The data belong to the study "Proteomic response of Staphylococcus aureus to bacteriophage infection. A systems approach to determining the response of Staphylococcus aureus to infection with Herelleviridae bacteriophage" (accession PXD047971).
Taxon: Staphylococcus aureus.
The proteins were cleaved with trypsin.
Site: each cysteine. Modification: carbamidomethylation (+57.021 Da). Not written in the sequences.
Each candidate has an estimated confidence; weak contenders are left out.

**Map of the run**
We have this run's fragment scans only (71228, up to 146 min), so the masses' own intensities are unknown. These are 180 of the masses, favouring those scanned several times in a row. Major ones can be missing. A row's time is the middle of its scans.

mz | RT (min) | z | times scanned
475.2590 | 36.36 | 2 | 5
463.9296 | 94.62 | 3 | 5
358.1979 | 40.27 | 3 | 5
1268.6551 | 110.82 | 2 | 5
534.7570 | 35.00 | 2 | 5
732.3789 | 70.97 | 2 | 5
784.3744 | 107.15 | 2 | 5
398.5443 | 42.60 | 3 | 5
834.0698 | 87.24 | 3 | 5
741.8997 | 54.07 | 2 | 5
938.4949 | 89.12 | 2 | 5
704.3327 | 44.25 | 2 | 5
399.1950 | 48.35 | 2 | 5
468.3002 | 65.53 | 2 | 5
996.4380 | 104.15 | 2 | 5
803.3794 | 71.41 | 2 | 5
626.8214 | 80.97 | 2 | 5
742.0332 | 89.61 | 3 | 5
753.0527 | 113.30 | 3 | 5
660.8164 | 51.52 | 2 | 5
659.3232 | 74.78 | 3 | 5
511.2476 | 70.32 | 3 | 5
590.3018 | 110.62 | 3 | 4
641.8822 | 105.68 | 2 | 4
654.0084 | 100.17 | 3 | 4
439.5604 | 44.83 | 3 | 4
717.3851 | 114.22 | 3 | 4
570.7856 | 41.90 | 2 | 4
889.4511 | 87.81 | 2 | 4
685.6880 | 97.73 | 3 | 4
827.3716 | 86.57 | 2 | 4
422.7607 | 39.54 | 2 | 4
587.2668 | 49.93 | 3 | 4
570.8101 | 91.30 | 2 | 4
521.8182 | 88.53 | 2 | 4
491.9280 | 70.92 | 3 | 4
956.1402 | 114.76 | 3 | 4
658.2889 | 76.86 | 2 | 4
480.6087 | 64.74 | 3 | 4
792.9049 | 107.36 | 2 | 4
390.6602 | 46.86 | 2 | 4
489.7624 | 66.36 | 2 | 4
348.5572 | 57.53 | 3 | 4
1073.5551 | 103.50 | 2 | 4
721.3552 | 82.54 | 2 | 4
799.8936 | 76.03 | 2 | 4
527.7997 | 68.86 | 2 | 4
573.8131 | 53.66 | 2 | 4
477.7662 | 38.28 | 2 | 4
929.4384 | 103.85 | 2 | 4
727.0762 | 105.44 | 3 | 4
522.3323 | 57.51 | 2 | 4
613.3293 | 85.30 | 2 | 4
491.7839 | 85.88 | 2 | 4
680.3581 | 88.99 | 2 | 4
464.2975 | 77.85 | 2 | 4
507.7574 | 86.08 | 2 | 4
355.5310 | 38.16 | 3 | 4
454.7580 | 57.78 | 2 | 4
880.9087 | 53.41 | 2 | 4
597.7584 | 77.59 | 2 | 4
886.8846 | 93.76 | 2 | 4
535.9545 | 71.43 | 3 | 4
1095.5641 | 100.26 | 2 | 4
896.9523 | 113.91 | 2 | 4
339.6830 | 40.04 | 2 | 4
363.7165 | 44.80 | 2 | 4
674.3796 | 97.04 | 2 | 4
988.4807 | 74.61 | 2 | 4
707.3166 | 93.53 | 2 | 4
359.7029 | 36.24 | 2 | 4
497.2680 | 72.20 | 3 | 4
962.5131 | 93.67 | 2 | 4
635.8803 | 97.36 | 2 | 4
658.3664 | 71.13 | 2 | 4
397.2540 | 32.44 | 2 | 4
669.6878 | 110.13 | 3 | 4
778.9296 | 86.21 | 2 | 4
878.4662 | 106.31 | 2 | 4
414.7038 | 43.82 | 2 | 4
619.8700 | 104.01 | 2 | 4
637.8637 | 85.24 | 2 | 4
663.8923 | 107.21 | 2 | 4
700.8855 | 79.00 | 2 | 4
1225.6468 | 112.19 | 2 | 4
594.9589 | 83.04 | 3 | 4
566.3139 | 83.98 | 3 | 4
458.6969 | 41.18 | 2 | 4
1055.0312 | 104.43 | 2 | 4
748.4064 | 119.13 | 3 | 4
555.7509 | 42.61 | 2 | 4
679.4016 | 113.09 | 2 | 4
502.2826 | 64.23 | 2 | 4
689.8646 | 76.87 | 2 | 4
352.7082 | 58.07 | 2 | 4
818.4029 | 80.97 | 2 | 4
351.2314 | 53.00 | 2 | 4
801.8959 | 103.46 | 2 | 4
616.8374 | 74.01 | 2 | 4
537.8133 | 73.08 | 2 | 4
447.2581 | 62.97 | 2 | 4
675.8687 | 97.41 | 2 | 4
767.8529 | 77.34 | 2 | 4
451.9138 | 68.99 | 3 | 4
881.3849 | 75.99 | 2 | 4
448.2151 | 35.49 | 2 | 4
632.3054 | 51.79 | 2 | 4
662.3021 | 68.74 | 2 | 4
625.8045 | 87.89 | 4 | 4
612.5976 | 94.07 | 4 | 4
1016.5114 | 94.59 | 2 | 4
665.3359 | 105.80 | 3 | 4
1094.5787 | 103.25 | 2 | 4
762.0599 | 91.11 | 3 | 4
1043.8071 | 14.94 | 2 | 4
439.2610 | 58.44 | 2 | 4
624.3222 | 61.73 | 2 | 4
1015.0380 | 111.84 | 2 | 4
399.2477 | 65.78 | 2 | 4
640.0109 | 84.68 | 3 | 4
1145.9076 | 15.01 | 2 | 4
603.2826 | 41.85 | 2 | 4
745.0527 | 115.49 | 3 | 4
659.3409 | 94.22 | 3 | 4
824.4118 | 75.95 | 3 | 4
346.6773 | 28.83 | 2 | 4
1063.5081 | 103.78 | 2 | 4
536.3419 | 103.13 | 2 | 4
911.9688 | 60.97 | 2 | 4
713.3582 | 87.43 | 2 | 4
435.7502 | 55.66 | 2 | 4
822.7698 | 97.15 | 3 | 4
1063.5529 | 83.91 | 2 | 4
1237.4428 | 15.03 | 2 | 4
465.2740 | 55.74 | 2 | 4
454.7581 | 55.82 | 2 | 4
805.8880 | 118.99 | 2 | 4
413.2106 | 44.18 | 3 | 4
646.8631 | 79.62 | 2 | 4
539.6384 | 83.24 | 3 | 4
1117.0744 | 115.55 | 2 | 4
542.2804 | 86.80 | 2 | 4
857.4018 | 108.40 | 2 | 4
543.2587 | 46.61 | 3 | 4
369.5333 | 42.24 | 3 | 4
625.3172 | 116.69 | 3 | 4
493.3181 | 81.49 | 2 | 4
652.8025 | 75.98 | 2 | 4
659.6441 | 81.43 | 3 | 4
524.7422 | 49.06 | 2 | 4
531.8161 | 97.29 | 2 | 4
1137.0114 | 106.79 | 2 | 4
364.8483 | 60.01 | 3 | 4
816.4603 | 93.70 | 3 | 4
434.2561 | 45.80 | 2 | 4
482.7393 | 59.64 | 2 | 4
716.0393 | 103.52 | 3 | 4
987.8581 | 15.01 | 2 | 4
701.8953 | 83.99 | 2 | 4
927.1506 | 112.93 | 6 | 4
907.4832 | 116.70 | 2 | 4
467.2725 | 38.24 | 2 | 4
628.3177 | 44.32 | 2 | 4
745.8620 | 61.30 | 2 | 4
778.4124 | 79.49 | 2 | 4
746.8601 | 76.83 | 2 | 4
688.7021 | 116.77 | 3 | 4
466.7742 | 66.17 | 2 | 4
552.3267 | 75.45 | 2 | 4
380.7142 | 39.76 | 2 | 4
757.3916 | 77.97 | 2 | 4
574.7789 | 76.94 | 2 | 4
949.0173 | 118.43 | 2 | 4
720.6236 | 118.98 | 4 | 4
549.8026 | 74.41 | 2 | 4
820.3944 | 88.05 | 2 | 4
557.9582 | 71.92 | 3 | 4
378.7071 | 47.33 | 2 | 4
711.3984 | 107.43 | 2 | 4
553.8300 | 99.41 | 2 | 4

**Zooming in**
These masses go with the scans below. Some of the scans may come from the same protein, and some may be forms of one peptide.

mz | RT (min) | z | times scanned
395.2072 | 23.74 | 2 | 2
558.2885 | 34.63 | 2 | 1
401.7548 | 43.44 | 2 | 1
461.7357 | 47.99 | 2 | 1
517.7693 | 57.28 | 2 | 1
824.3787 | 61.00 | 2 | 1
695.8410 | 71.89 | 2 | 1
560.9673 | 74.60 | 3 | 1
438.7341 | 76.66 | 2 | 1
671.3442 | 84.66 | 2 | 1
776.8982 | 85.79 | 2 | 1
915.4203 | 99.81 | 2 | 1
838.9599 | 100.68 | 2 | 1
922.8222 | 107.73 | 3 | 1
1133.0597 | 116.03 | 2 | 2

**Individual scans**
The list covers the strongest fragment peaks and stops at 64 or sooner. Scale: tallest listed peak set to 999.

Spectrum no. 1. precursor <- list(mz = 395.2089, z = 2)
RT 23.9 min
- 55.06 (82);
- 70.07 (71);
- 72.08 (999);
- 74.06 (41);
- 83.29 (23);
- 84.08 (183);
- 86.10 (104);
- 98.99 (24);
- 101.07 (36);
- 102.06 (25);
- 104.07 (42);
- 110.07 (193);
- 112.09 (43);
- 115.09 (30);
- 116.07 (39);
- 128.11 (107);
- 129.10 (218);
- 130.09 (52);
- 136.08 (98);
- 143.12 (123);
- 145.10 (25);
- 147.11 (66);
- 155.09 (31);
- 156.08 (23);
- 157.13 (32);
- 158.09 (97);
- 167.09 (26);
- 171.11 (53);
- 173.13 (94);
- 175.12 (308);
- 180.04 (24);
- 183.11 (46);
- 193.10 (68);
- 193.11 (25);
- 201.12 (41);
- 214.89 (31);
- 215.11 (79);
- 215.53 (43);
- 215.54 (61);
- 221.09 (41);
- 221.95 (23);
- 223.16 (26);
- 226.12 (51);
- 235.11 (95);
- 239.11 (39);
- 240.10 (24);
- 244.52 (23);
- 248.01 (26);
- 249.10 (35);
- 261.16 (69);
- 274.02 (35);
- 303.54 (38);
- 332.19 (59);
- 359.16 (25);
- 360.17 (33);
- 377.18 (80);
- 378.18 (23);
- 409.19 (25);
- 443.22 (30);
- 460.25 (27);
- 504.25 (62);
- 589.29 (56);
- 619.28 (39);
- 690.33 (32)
Top candidate: VTEQANK - high
Marked peaks: immonium V = 72.08 | y1-H2O = 129.10 | immonium K-NH3 = 84.08 | a2 = 173.13 | y2 = 261.16 | y1 = 147.11 | y3 = 332.19 | y5 = 589.29 | y1-NH3 = 130.09 | b2-H2O = 183.11 | immonium T = 74.06 | b2 = 201.12 | immonium Q = 101.07 | y4-NH3 = 443.22 | y4 = 460.25 | int TEQ = 359.16 | immonium E = 102.06

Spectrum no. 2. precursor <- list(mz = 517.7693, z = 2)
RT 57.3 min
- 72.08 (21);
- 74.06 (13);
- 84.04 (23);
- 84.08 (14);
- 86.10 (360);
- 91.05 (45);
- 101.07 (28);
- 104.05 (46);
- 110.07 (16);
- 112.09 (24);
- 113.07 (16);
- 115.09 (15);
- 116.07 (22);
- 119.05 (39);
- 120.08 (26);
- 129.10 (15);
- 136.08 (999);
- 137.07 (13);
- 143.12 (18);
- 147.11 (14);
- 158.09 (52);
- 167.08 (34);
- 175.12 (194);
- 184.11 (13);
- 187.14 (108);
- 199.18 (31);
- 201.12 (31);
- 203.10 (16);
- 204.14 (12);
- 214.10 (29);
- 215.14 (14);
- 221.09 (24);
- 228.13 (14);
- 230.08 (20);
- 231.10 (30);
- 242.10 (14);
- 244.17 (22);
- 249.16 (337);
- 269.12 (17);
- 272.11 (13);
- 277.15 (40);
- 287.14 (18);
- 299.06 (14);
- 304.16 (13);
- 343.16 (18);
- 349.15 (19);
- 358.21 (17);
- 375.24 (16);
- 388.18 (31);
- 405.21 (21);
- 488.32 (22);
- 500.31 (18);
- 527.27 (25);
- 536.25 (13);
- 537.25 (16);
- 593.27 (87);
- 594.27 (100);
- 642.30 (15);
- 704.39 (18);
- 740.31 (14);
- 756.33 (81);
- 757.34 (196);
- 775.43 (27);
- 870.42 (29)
Top candidate: QMASEILSR - very high
Marked peaks: immonium L/I = 86.10 | y1 = 175.12 | y1-NH3 = 158.09 | immonium M = 104.05 | a1 = 101.07 | y7 = 775.43 | immonium R-NH3 = 112.09 | immonium E-H2O = 84.04 | y4 = 488.32 | y6 = 704.39 | y3-NH3 = 358.21 | y3 = 375.24 | b6-H2O = 642.30 | b2-H2O = 242.10
Further peaks fit a co-eluting peptide: YLYGMTER, 2+, precursor 516.74. Ions: b2 = 277.15 | y2 = 304.16 | y3 = 405.21 | y4 = 536.25 | y5 = 593.27 | y6 = 756.33

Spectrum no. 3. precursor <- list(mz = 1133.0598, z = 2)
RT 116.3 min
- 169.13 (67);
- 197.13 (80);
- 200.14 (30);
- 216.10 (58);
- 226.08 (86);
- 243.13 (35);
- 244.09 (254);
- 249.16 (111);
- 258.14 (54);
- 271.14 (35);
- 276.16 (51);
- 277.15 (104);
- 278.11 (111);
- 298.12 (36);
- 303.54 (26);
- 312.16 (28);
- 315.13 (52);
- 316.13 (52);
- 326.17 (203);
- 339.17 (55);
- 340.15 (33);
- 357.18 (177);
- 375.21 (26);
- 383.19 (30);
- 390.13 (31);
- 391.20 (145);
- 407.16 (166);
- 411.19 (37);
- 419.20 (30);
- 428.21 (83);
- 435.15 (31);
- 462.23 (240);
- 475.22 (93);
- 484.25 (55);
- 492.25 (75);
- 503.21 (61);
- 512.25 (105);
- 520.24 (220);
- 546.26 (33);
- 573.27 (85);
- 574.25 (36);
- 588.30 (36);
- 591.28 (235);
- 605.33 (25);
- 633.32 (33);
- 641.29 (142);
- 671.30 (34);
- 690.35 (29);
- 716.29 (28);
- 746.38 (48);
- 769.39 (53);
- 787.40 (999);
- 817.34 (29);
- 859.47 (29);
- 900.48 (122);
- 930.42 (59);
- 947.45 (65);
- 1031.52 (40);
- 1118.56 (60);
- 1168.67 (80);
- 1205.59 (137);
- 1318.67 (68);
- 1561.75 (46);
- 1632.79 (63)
Top candidate: IYNEIANEISSMIPVEWEK - high; LYNEIANEISSMIPVEWEK - very low
Marked peaks for the first candidate: y6 = 787.40 | int NE = 244.09 | y3 = 462.23 | y4 = 591.28 | b4 = 520.24 | int PVE = 326.17 | int NEI = 357.18 | int YNE = 407.16 | b3 = 391.20 | int PVEWE = 641.29 | y10 = 1205.59 | y7 = 900.48 | a2 = 249.16 | int YN = 278.11 | int PVEW = 512.25 | b2 = 277.15 | int NE-H2O = 226.08 | y4-H2O = 573.27 | int NEIA = 428.21 | int PV = 197.13 | a4 = 492.25 | y11 = 1318.67 | int PV-CO = 169.13 | b8 = 947.45 | y14 = 1632.79 | b4-NH3 = 503.21 | y9 = 1118.56 | b8-NH3 = 930.42 | int NE-CO = 216.10 | int NEI-H2O = 339.17 | y2-H2O = 258.14 | y6-H2O = 769.39 | int EW = 316.13 | int ANE = 315.13 | y2 = 276.16 | y13 = 1561.75 | y8 = 1031.52 | int EW-H2O = 298.12 | y4-NH3 = 574.25 | int EI = 243.13 | b5 = 633.32 | int ISSM = 419.20 | y5 = 690.35 | a5 = 605.33

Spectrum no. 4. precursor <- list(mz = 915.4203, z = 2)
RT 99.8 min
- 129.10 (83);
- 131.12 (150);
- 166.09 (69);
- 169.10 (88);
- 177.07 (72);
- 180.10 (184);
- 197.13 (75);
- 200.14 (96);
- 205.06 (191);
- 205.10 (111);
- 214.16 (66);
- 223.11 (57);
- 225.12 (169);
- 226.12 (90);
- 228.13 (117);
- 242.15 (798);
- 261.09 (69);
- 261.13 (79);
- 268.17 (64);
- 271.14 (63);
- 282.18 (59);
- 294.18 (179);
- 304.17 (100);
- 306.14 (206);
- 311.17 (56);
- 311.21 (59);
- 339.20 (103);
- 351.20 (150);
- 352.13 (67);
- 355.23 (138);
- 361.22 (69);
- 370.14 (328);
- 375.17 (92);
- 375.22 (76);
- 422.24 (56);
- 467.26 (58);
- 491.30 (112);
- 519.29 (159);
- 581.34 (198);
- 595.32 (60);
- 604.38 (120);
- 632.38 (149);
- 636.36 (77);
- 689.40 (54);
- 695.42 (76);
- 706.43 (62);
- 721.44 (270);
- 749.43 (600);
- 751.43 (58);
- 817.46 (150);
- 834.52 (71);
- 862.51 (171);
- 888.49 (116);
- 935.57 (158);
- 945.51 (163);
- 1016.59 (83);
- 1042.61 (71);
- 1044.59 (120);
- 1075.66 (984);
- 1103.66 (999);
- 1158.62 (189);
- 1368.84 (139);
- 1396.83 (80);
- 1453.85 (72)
Top candidate: not identified

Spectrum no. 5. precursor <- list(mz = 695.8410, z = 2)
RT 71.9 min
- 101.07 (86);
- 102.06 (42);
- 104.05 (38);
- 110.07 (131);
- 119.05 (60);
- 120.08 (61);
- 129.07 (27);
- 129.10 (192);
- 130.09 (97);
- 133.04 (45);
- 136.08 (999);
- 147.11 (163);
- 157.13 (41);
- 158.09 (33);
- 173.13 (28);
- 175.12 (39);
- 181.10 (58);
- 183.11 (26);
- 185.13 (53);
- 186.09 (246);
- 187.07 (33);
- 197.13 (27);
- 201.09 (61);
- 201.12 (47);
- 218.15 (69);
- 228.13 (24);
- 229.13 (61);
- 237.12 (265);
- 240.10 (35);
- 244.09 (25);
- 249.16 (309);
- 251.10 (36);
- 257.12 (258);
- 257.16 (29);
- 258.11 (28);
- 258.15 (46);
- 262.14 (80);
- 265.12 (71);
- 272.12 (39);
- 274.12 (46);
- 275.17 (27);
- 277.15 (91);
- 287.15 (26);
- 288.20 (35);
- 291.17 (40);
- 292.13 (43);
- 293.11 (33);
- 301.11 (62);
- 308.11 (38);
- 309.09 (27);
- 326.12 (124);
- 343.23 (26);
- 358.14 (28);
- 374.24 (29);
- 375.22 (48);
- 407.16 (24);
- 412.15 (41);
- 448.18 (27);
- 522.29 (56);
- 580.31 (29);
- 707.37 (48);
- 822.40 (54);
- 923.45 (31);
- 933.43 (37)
Top candidate: YLYQDGQFLDK isolated at M+1 - very high
Marked peaks: immonium Y = 136.08 | a2 = 249.16 | int GQ = 186.09 | y1-H2O = 129.10 | y1 = 147.11 | y1-NH3 = 130.09 | b2 = 277.15 | immonium Q = 101.07 | y2 = 262.14 | int QDG = 301.11 | immonium F = 120.08 | y4 = 522.29 | y7 = 822.40 | y6 = 707.37 | y3 = 375.22 | int YQ = 292.13 | y8-NH3 = 933.43 | int GQ-CO = 158.09 | int DGQF = 448.18 | int QD = 244.09 | int YQD = 407.16

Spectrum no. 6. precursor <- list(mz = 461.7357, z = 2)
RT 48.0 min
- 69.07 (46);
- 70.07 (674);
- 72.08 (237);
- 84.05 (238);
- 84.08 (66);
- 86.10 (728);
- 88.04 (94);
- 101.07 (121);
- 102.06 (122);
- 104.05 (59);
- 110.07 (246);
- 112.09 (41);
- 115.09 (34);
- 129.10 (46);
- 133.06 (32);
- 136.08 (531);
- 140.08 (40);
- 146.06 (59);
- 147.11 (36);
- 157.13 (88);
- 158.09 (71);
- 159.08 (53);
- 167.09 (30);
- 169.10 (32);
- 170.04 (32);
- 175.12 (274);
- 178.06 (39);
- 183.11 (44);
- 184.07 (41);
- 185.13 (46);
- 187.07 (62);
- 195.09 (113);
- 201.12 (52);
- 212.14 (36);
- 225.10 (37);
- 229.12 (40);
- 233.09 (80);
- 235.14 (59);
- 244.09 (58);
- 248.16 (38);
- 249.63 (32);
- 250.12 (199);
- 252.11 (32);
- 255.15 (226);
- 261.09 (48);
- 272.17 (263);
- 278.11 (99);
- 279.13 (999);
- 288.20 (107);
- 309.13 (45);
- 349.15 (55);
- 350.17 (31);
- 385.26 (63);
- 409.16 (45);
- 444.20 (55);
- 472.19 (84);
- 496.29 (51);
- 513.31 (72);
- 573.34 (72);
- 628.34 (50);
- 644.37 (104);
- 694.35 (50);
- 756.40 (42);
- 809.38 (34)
Top candidate: IDNYEIR - high
Marked peaks: immonium L/I = 86.10 | immonium Y = 136.08 | y1 = 175.12 | immonium E-H2O = 84.05 | immonium E = 102.06 | y2 = 288.20 | immonium D = 88.04 | y1-NH3 = 158.09 | a2 = 201.12 | y5 = 694.35 | immonium R-NH3 = 112.09 | b2 = 229.12 | y6 = 809.38
Further peaks fit a co-eluting peptide: GHGGYVGEDQIPR, 3+, precursor 462.22. Ions: b2 = 195.09 | b3 = 252.11 | y2 = 272.17 | b4 = 309.13 | y3 = 385.26 | b5 = 472.19 | y4 = 513.31 | y5 = 628.34

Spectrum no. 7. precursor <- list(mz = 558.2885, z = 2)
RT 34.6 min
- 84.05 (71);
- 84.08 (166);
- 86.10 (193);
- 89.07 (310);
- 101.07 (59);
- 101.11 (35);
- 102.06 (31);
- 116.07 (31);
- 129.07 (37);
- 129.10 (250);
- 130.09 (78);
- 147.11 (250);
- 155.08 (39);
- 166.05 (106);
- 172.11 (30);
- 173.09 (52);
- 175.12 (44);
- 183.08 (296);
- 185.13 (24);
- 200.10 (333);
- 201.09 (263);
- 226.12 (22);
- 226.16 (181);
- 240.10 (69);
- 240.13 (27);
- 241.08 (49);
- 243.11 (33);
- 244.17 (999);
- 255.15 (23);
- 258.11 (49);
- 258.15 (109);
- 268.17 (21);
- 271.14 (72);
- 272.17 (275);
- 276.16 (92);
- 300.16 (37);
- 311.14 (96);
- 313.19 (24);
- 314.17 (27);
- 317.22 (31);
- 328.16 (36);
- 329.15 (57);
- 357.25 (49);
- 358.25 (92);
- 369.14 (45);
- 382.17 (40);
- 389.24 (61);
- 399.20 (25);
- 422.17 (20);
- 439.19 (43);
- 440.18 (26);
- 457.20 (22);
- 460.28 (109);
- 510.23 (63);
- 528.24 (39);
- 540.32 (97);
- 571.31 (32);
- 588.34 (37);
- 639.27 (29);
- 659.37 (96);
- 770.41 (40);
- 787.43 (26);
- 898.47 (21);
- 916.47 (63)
Top candidate: AQEQAQAIEK - very high
Marked peaks: b2 = 200.10 | b2-NH3 = 183.08 | y1-H2O = 129.10 | y1 = 147.11 | immonium L/I = 86.10 | immonium K-NH3 = 84.08 | y2-H2O = 258.15 | y4 = 460.28 | b3-H2O = 311.14 | y6 = 659.37 | y2 = 276.16 | y1-NH3 = 130.09 | int AQA = 271.14 | immonium E-H2O = 84.05 | y8 = 916.47 | b5-H2O = 510.23 | y3 = 389.24 | immonium Q = 101.07 | b3 = 329.15 | b4-H2O = 439.19 | y7-NH3 = 770.41 | b5 = 528.24 | y5 = 588.34 | int QAQ = 328.16 | immonium K = 101.11 | y5-NH3 = 571.31 | immonium E = 102.06 | a2 = 172.11 | b6-NH3 = 639.27 | int AIE = 314.17 | b4-NH3 = 440.18 | y7 = 787.43 | int QAQA = 399.20 | int QAI = 313.19 | b4 = 457.20 | y8-H2O = 898.47

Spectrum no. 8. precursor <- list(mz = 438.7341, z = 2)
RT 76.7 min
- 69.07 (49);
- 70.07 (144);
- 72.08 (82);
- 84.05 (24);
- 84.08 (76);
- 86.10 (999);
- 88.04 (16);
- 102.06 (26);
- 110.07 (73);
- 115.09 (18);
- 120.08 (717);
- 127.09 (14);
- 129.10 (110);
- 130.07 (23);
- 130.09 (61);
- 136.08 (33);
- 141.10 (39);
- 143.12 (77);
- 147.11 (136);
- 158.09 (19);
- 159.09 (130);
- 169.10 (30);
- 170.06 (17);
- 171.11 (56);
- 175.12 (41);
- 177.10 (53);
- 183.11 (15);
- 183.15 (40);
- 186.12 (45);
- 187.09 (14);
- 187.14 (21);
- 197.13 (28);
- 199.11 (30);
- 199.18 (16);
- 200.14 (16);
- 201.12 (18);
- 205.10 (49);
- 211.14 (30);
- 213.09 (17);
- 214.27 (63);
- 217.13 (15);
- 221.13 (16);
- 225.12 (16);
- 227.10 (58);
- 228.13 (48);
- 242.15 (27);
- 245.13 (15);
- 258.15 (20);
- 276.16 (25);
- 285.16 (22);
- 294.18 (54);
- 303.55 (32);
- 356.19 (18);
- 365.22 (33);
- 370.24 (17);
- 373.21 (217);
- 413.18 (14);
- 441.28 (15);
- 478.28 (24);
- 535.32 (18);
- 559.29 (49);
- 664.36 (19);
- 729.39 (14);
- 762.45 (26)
Top candidate: FGIWPEK - high
Marked peaks: immonium L/I = 86.10 | immonium F = 120.08 | y3 = 373.21 | immonium P = 70.07 | y1 = 147.11 | immonium W = 159.09 | y1-H2O = 129.10 | immonium K-NH3 = 84.08 | y1-NH3 = 130.09 | int PE = 227.10 | a2 = 177.10 | b2 = 205.10 | y4 = 559.29 | int PE-CO = 199.11 | immonium E = 102.06 | y2 = 276.16 | immonium E-H2O = 84.05 | y2-H2O = 258.15 | y6-H2O^2 = 356.19 | b2-H2O = 187.09 | y6 = 729.39 | int WPE = 413.18
Further peaks fit a co-eluting peptide: IGGIGLAFK, 2+, precursor 438.27. Ions: b2 = 171.11 | b3 = 228.13 | y2 = 294.18 | y3 = 365.22 | y5 = 535.32 | y8 = 762.45

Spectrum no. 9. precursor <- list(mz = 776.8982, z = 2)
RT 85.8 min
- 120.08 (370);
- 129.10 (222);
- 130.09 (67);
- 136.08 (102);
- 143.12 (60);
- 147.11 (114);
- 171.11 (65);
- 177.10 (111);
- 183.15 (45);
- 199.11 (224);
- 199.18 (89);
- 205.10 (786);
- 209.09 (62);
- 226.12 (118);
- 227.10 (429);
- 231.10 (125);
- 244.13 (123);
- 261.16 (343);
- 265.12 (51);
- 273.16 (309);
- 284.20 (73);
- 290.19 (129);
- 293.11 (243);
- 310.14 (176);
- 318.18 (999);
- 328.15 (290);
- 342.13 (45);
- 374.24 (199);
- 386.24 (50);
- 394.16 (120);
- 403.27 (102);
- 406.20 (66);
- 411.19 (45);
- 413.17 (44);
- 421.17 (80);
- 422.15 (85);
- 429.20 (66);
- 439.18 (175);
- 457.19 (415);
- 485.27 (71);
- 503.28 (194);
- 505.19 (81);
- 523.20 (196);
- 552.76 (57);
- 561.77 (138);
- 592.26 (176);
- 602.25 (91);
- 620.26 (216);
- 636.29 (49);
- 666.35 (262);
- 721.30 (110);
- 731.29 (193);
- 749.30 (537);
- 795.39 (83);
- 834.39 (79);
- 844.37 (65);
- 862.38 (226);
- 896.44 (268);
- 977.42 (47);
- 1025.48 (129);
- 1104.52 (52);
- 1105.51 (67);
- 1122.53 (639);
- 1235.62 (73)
Top candidate: FGILPETEYEINK - very high
Marked peaks: b3 = 318.18 | b2 = 205.10 | y9 = 1122.53 | int PETEYE = 749.30 | int PE = 227.10 | int PETE = 457.19 | immonium F = 120.08 | y2 = 261.16 | int PET = 328.15 | y7 = 896.44 | y5 = 666.35 | int EY = 293.11 | int PE-CO = 199.11 | y1-H2O = 129.10 | int PETEY = 620.26 | y3 = 374.24 | int ETEY = 523.20 | y4 = 503.28 | int PET-H2O = 310.14 | y9^2 = 561.77 | y8 = 1025.48 | a3 = 290.19 | int ET = 231.10 | y2-NH3 = 244.13 | int TEY = 394.16 | y1 = 147.11 | a2 = 177.10 | immonium Y = 136.08 | int EYE = 422.15 | y6 = 795.39 | int GIL = 284.20 | y10 = 1235.62 | y4-H2O = 485.27 | y9-NH3 = 1105.51 | y1-NH3 = 130.09 | int YEI = 406.20 | int GI = 171.11 | int PE-H2O = 209.09 | int GI-CO = 143.12 | y9-H2O^2 = 552.76 | y9-H2O = 1104.52 | int EY-CO = 265.12

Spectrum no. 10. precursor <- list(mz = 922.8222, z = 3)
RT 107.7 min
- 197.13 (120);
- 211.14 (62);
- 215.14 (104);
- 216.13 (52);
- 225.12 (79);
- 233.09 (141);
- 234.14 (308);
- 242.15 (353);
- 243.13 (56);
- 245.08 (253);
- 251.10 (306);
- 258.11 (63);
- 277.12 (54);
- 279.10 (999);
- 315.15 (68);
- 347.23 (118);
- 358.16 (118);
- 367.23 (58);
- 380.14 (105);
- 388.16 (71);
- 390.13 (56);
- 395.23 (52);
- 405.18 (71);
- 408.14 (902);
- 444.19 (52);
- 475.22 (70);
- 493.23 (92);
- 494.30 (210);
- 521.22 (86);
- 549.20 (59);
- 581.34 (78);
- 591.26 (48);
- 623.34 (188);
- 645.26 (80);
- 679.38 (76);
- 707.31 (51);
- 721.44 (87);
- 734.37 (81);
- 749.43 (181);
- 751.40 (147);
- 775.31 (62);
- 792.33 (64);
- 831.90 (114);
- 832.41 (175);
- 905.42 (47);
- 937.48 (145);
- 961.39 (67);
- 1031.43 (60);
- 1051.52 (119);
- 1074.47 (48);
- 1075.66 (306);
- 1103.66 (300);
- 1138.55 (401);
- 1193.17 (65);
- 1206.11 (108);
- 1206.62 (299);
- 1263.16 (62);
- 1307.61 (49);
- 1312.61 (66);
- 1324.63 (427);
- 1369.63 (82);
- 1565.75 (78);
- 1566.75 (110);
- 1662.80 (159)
Top candidate: no peptide assigned

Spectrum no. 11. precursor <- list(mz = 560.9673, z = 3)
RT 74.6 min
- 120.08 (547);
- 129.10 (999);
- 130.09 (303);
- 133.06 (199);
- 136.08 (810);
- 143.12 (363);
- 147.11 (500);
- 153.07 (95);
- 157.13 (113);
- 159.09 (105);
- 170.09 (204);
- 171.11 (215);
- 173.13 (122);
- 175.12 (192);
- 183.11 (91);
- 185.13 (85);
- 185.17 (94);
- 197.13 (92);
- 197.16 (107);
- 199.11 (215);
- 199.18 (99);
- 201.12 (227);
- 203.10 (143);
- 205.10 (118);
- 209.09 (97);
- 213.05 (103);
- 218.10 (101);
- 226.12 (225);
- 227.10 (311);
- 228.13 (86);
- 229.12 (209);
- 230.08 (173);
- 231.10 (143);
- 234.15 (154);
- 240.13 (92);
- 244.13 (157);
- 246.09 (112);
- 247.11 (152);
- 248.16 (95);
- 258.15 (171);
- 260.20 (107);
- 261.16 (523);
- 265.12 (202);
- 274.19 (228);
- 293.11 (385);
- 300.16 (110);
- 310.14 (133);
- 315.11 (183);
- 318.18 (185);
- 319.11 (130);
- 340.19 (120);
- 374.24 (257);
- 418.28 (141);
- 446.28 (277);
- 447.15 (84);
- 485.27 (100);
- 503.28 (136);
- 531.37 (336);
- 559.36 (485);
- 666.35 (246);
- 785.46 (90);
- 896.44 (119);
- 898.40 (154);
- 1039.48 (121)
Compared with scan 9, the neutral mass is about 128.10 Da heavier. The peaks in common include that scan's y1, y2, y3, y4, y5 and y7. Shifted by that mass: that scan's b3 to 446.28 (b4 here).
Top candidate: KFGILPETEYEINK - very high
Marked peaks: y1-H2O = 129.10 | immonium Y = 136.08 | immonium F = 120.08 | y2 = 261.16 | y1 = 147.11 | b5 = 559.36 | a5 = 531.37 | y1-NH3 = 130.09 | b4 = 446.28 | y3 = 374.24 | y5 = 666.35 | int FGI = 318.18 | y2-NH3 = 244.13 | a4 = 418.28 | y4 = 503.28 | int LPE = 340.19 | y7 = 896.44 | y4-H2O = 485.27 | b7 = 785.46

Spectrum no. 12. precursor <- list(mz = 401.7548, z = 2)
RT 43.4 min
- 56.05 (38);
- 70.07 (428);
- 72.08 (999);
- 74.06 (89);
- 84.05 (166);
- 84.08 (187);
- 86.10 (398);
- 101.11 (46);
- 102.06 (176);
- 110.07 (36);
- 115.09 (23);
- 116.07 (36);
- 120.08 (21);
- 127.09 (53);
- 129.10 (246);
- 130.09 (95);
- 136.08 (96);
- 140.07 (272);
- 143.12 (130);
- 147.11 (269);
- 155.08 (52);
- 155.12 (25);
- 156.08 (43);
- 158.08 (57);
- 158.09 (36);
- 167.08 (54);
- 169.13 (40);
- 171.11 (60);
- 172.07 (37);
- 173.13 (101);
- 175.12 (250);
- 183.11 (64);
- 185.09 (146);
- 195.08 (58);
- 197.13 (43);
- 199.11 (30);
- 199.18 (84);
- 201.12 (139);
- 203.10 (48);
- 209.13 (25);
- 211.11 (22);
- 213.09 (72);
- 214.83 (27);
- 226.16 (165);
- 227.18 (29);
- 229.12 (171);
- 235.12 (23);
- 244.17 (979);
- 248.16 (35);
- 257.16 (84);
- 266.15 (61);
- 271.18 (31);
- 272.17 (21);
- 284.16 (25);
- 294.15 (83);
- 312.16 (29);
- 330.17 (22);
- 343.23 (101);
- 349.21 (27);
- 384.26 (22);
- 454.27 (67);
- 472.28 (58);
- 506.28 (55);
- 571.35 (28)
Top candidate: VAAIVTTK - high
Marked peaks: immonium V = 72.08 | immonium L/I = 86.10 | y1 = 147.11 | y1-H2O = 129.10 | immonium K-NH3 = 84.08 | a2 = 143.12 | y1-NH3 = 130.09 | immonium T = 74.06 | b2 = 171.11 | immonium K = 101.11 | y2 = 248.16 | y3 = 349.21

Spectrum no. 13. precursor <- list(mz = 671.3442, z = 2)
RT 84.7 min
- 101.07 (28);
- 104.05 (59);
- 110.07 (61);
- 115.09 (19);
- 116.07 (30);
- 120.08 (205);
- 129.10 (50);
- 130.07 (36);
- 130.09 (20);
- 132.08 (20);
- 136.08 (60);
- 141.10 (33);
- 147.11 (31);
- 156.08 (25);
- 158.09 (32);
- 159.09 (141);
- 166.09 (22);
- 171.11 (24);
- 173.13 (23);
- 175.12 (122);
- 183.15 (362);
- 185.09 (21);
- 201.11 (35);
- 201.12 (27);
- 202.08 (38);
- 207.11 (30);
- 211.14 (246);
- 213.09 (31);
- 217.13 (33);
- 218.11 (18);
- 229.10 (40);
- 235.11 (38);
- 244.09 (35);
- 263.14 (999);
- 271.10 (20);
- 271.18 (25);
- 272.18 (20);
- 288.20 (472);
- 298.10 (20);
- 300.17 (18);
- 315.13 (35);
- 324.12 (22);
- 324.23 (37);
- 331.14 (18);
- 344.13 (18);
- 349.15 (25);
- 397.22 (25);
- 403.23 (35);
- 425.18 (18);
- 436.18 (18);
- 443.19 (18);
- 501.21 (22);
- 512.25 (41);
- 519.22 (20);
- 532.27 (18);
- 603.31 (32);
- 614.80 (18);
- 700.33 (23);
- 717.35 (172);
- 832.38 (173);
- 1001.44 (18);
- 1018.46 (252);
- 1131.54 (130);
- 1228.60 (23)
Top candidate: LPLWDNAEDLR - very high
Marked peaks: y2 = 288.20 | a2 = 183.15 | y8 = 1018.46 | b2 = 211.14 | y7 = 832.38 | y6 = 717.35 | immonium W = 159.09 | y9 = 1131.54 | y1 = 175.12 | int PLWD = 512.25 | b3 = 324.23 | int NAE = 315.13 | y3 = 403.23 | y1-NH3 = 158.09 | y5 = 603.31 | int PLW = 397.22 | y2-NH3 = 271.18 | y6-NH3 = 700.33 | y10 = 1228.60 | int LW-CO = 272.18 | y10^2 = 614.80 | y4 = 532.27 | int LW = 300.17 | y8-NH3 = 1001.44

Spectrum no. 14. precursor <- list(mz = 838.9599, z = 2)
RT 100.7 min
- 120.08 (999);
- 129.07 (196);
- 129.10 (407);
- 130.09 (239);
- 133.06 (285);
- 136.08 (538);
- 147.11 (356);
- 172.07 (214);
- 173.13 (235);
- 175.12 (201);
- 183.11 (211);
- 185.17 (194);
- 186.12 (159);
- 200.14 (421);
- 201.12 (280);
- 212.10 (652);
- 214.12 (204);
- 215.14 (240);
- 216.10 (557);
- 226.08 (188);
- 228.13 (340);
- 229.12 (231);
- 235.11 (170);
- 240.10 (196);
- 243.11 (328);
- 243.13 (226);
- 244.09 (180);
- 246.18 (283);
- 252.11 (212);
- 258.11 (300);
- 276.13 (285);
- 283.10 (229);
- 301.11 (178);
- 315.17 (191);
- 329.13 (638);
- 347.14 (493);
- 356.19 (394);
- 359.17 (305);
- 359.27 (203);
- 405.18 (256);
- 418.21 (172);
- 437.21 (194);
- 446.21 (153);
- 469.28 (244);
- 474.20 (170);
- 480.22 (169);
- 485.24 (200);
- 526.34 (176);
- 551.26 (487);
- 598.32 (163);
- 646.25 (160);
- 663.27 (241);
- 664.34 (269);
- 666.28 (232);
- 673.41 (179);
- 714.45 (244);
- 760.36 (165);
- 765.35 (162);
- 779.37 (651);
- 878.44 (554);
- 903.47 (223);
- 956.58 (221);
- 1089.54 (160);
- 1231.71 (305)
Top candidate: MSQVFQEINQIIVK - very high
Marked peaks: immonium F = 120.08 | b3-H2O = 329.13 | b3 = 347.14 | y1-H2O = 129.10 | int INQ = 356.19 | y1 = 147.11 | y10 = 1231.71 | y2 = 246.18 | int FQE = 405.18 | int INQI = 469.28 | y6 = 714.45 | y1-NH3 = 130.09 | y8 = 956.58 | y3 = 359.27 | int QEIN = 485.24 | int SQV = 315.17 | a4 = 418.21 | b4 = 446.21

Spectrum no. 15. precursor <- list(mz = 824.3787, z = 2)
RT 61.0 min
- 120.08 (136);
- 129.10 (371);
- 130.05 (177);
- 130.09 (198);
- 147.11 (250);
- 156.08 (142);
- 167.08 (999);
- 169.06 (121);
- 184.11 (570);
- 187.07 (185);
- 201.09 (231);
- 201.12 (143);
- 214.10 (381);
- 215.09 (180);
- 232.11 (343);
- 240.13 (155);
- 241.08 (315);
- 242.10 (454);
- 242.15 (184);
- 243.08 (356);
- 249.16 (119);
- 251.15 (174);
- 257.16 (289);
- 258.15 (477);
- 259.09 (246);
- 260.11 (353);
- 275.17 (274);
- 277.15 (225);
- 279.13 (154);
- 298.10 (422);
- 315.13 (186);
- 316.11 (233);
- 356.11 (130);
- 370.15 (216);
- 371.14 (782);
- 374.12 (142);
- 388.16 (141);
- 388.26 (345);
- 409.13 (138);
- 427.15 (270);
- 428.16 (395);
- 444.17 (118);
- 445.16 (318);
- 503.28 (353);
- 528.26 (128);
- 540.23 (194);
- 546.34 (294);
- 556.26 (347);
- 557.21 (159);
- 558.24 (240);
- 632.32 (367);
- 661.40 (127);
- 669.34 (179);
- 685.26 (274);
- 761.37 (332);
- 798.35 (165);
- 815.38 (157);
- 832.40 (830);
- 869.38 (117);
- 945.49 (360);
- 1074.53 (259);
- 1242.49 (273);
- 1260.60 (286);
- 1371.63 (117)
Top candidate: QMQGEEIAEEDLQK - very high
Marked peaks: y7 = 832.40 | b3-NH3 = 371.14 | y2-NH3 = 258.15 | b2-H2O = 242.10 | int GEE-H2O = 298.10 | b4-NH3 = 428.16 | y1-H2O = 129.10 | y5 = 632.32 | y8 = 945.49 | b2-NH3 = 243.08 | y4 = 503.28 | b2 = 260.11 | y3 = 388.26 | a2 = 232.11 | y6 = 761.37 | int AEED = 445.16 | int EE-H2O = 241.08 | y2-H2O = 257.16 | y11 = 1260.60 | b6-H2O = 685.26 | y2 = 275.17 | b11-H2O = 1242.49 | y9 = 1074.53 | y1 = 147.11 | int EE = 259.09 | int GEE = 316.11 | int AE = 201.09 | b3-H2O = 370.15 | y1-NH3 = 130.09 | int QGE = 315.13 | int GE = 187.07 | int LQ = 242.15 | b7-H2O = 798.35 | b5-NH3 = 557.21 | parent-H2O^2 = 815.38 | int EED = 374.12 | b3 = 388.16 | int EED-H2O = 356.11 | int GE-H2O = 169.06 | int QGEE = 444.17 | b8-H2O = 869.38 | y12-NH3 = 1371.63

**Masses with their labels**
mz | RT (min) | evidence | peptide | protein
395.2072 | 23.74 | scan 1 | VTEQANK | camS
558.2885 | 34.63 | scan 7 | AQEQAQAIEK | SAV1845
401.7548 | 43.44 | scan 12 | VAAIVTTK | Fructokinase (A0A5S9C4R2)
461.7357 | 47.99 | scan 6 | IDNYEIR | camS
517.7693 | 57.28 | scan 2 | QMASEILSR | camS
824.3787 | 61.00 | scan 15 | QMQGEEIAEEDLQK | SAV1845
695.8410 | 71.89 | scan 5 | YLYQDGQFLDK isolated at M+1 | camS
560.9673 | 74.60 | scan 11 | KFGILPETEYEINK | Cytosolic protein (A0A2C9TLF3)
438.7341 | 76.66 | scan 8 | FGIWPEK | a variant or close relative of Cytosolic protein (A0A2C9TLF3)
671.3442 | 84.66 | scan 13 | LPLWDNAEDLR | Fructokinase (A0A5S9C4R2)
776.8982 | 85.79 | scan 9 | FGILPETEYEINK | Cytosolic protein (A0A2C9TLF3)
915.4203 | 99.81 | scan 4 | unknown | -
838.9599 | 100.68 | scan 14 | MSQVFQEINQIIVK | SAV1845
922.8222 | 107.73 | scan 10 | unknown | -
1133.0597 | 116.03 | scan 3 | IYNEIANEISSMIPVEWEK | Cytosolic protein (A0A2C9TLF3)

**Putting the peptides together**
- Scans 1, 2, 5 and 6: 4 peptides of Sex pheromone staph-cAM373 (camS, Q8L313). These scans cover residues 101-111, 225-233, 357-363 and 368-374 of its 401 residues.
- Scans 3, 8, 9 and 11: 4 peptides of Cytosolic protein (ACR79_05930, A0A2C9TLF3) or of its close relatives.
- Scans 7, 14 and 15: 3 peptides of UPF0342 protein SAV1845 (SAV1845, Q99T33). These scans cover residues 56-79 and 93-106 of its 114 residues.
- Scans 12 and 13: 2 peptides of Fructokinase (TMSFP482_19250, A0A5S9C4R2). These scans cover residues 169-179 and 295-302 of its 319 residues.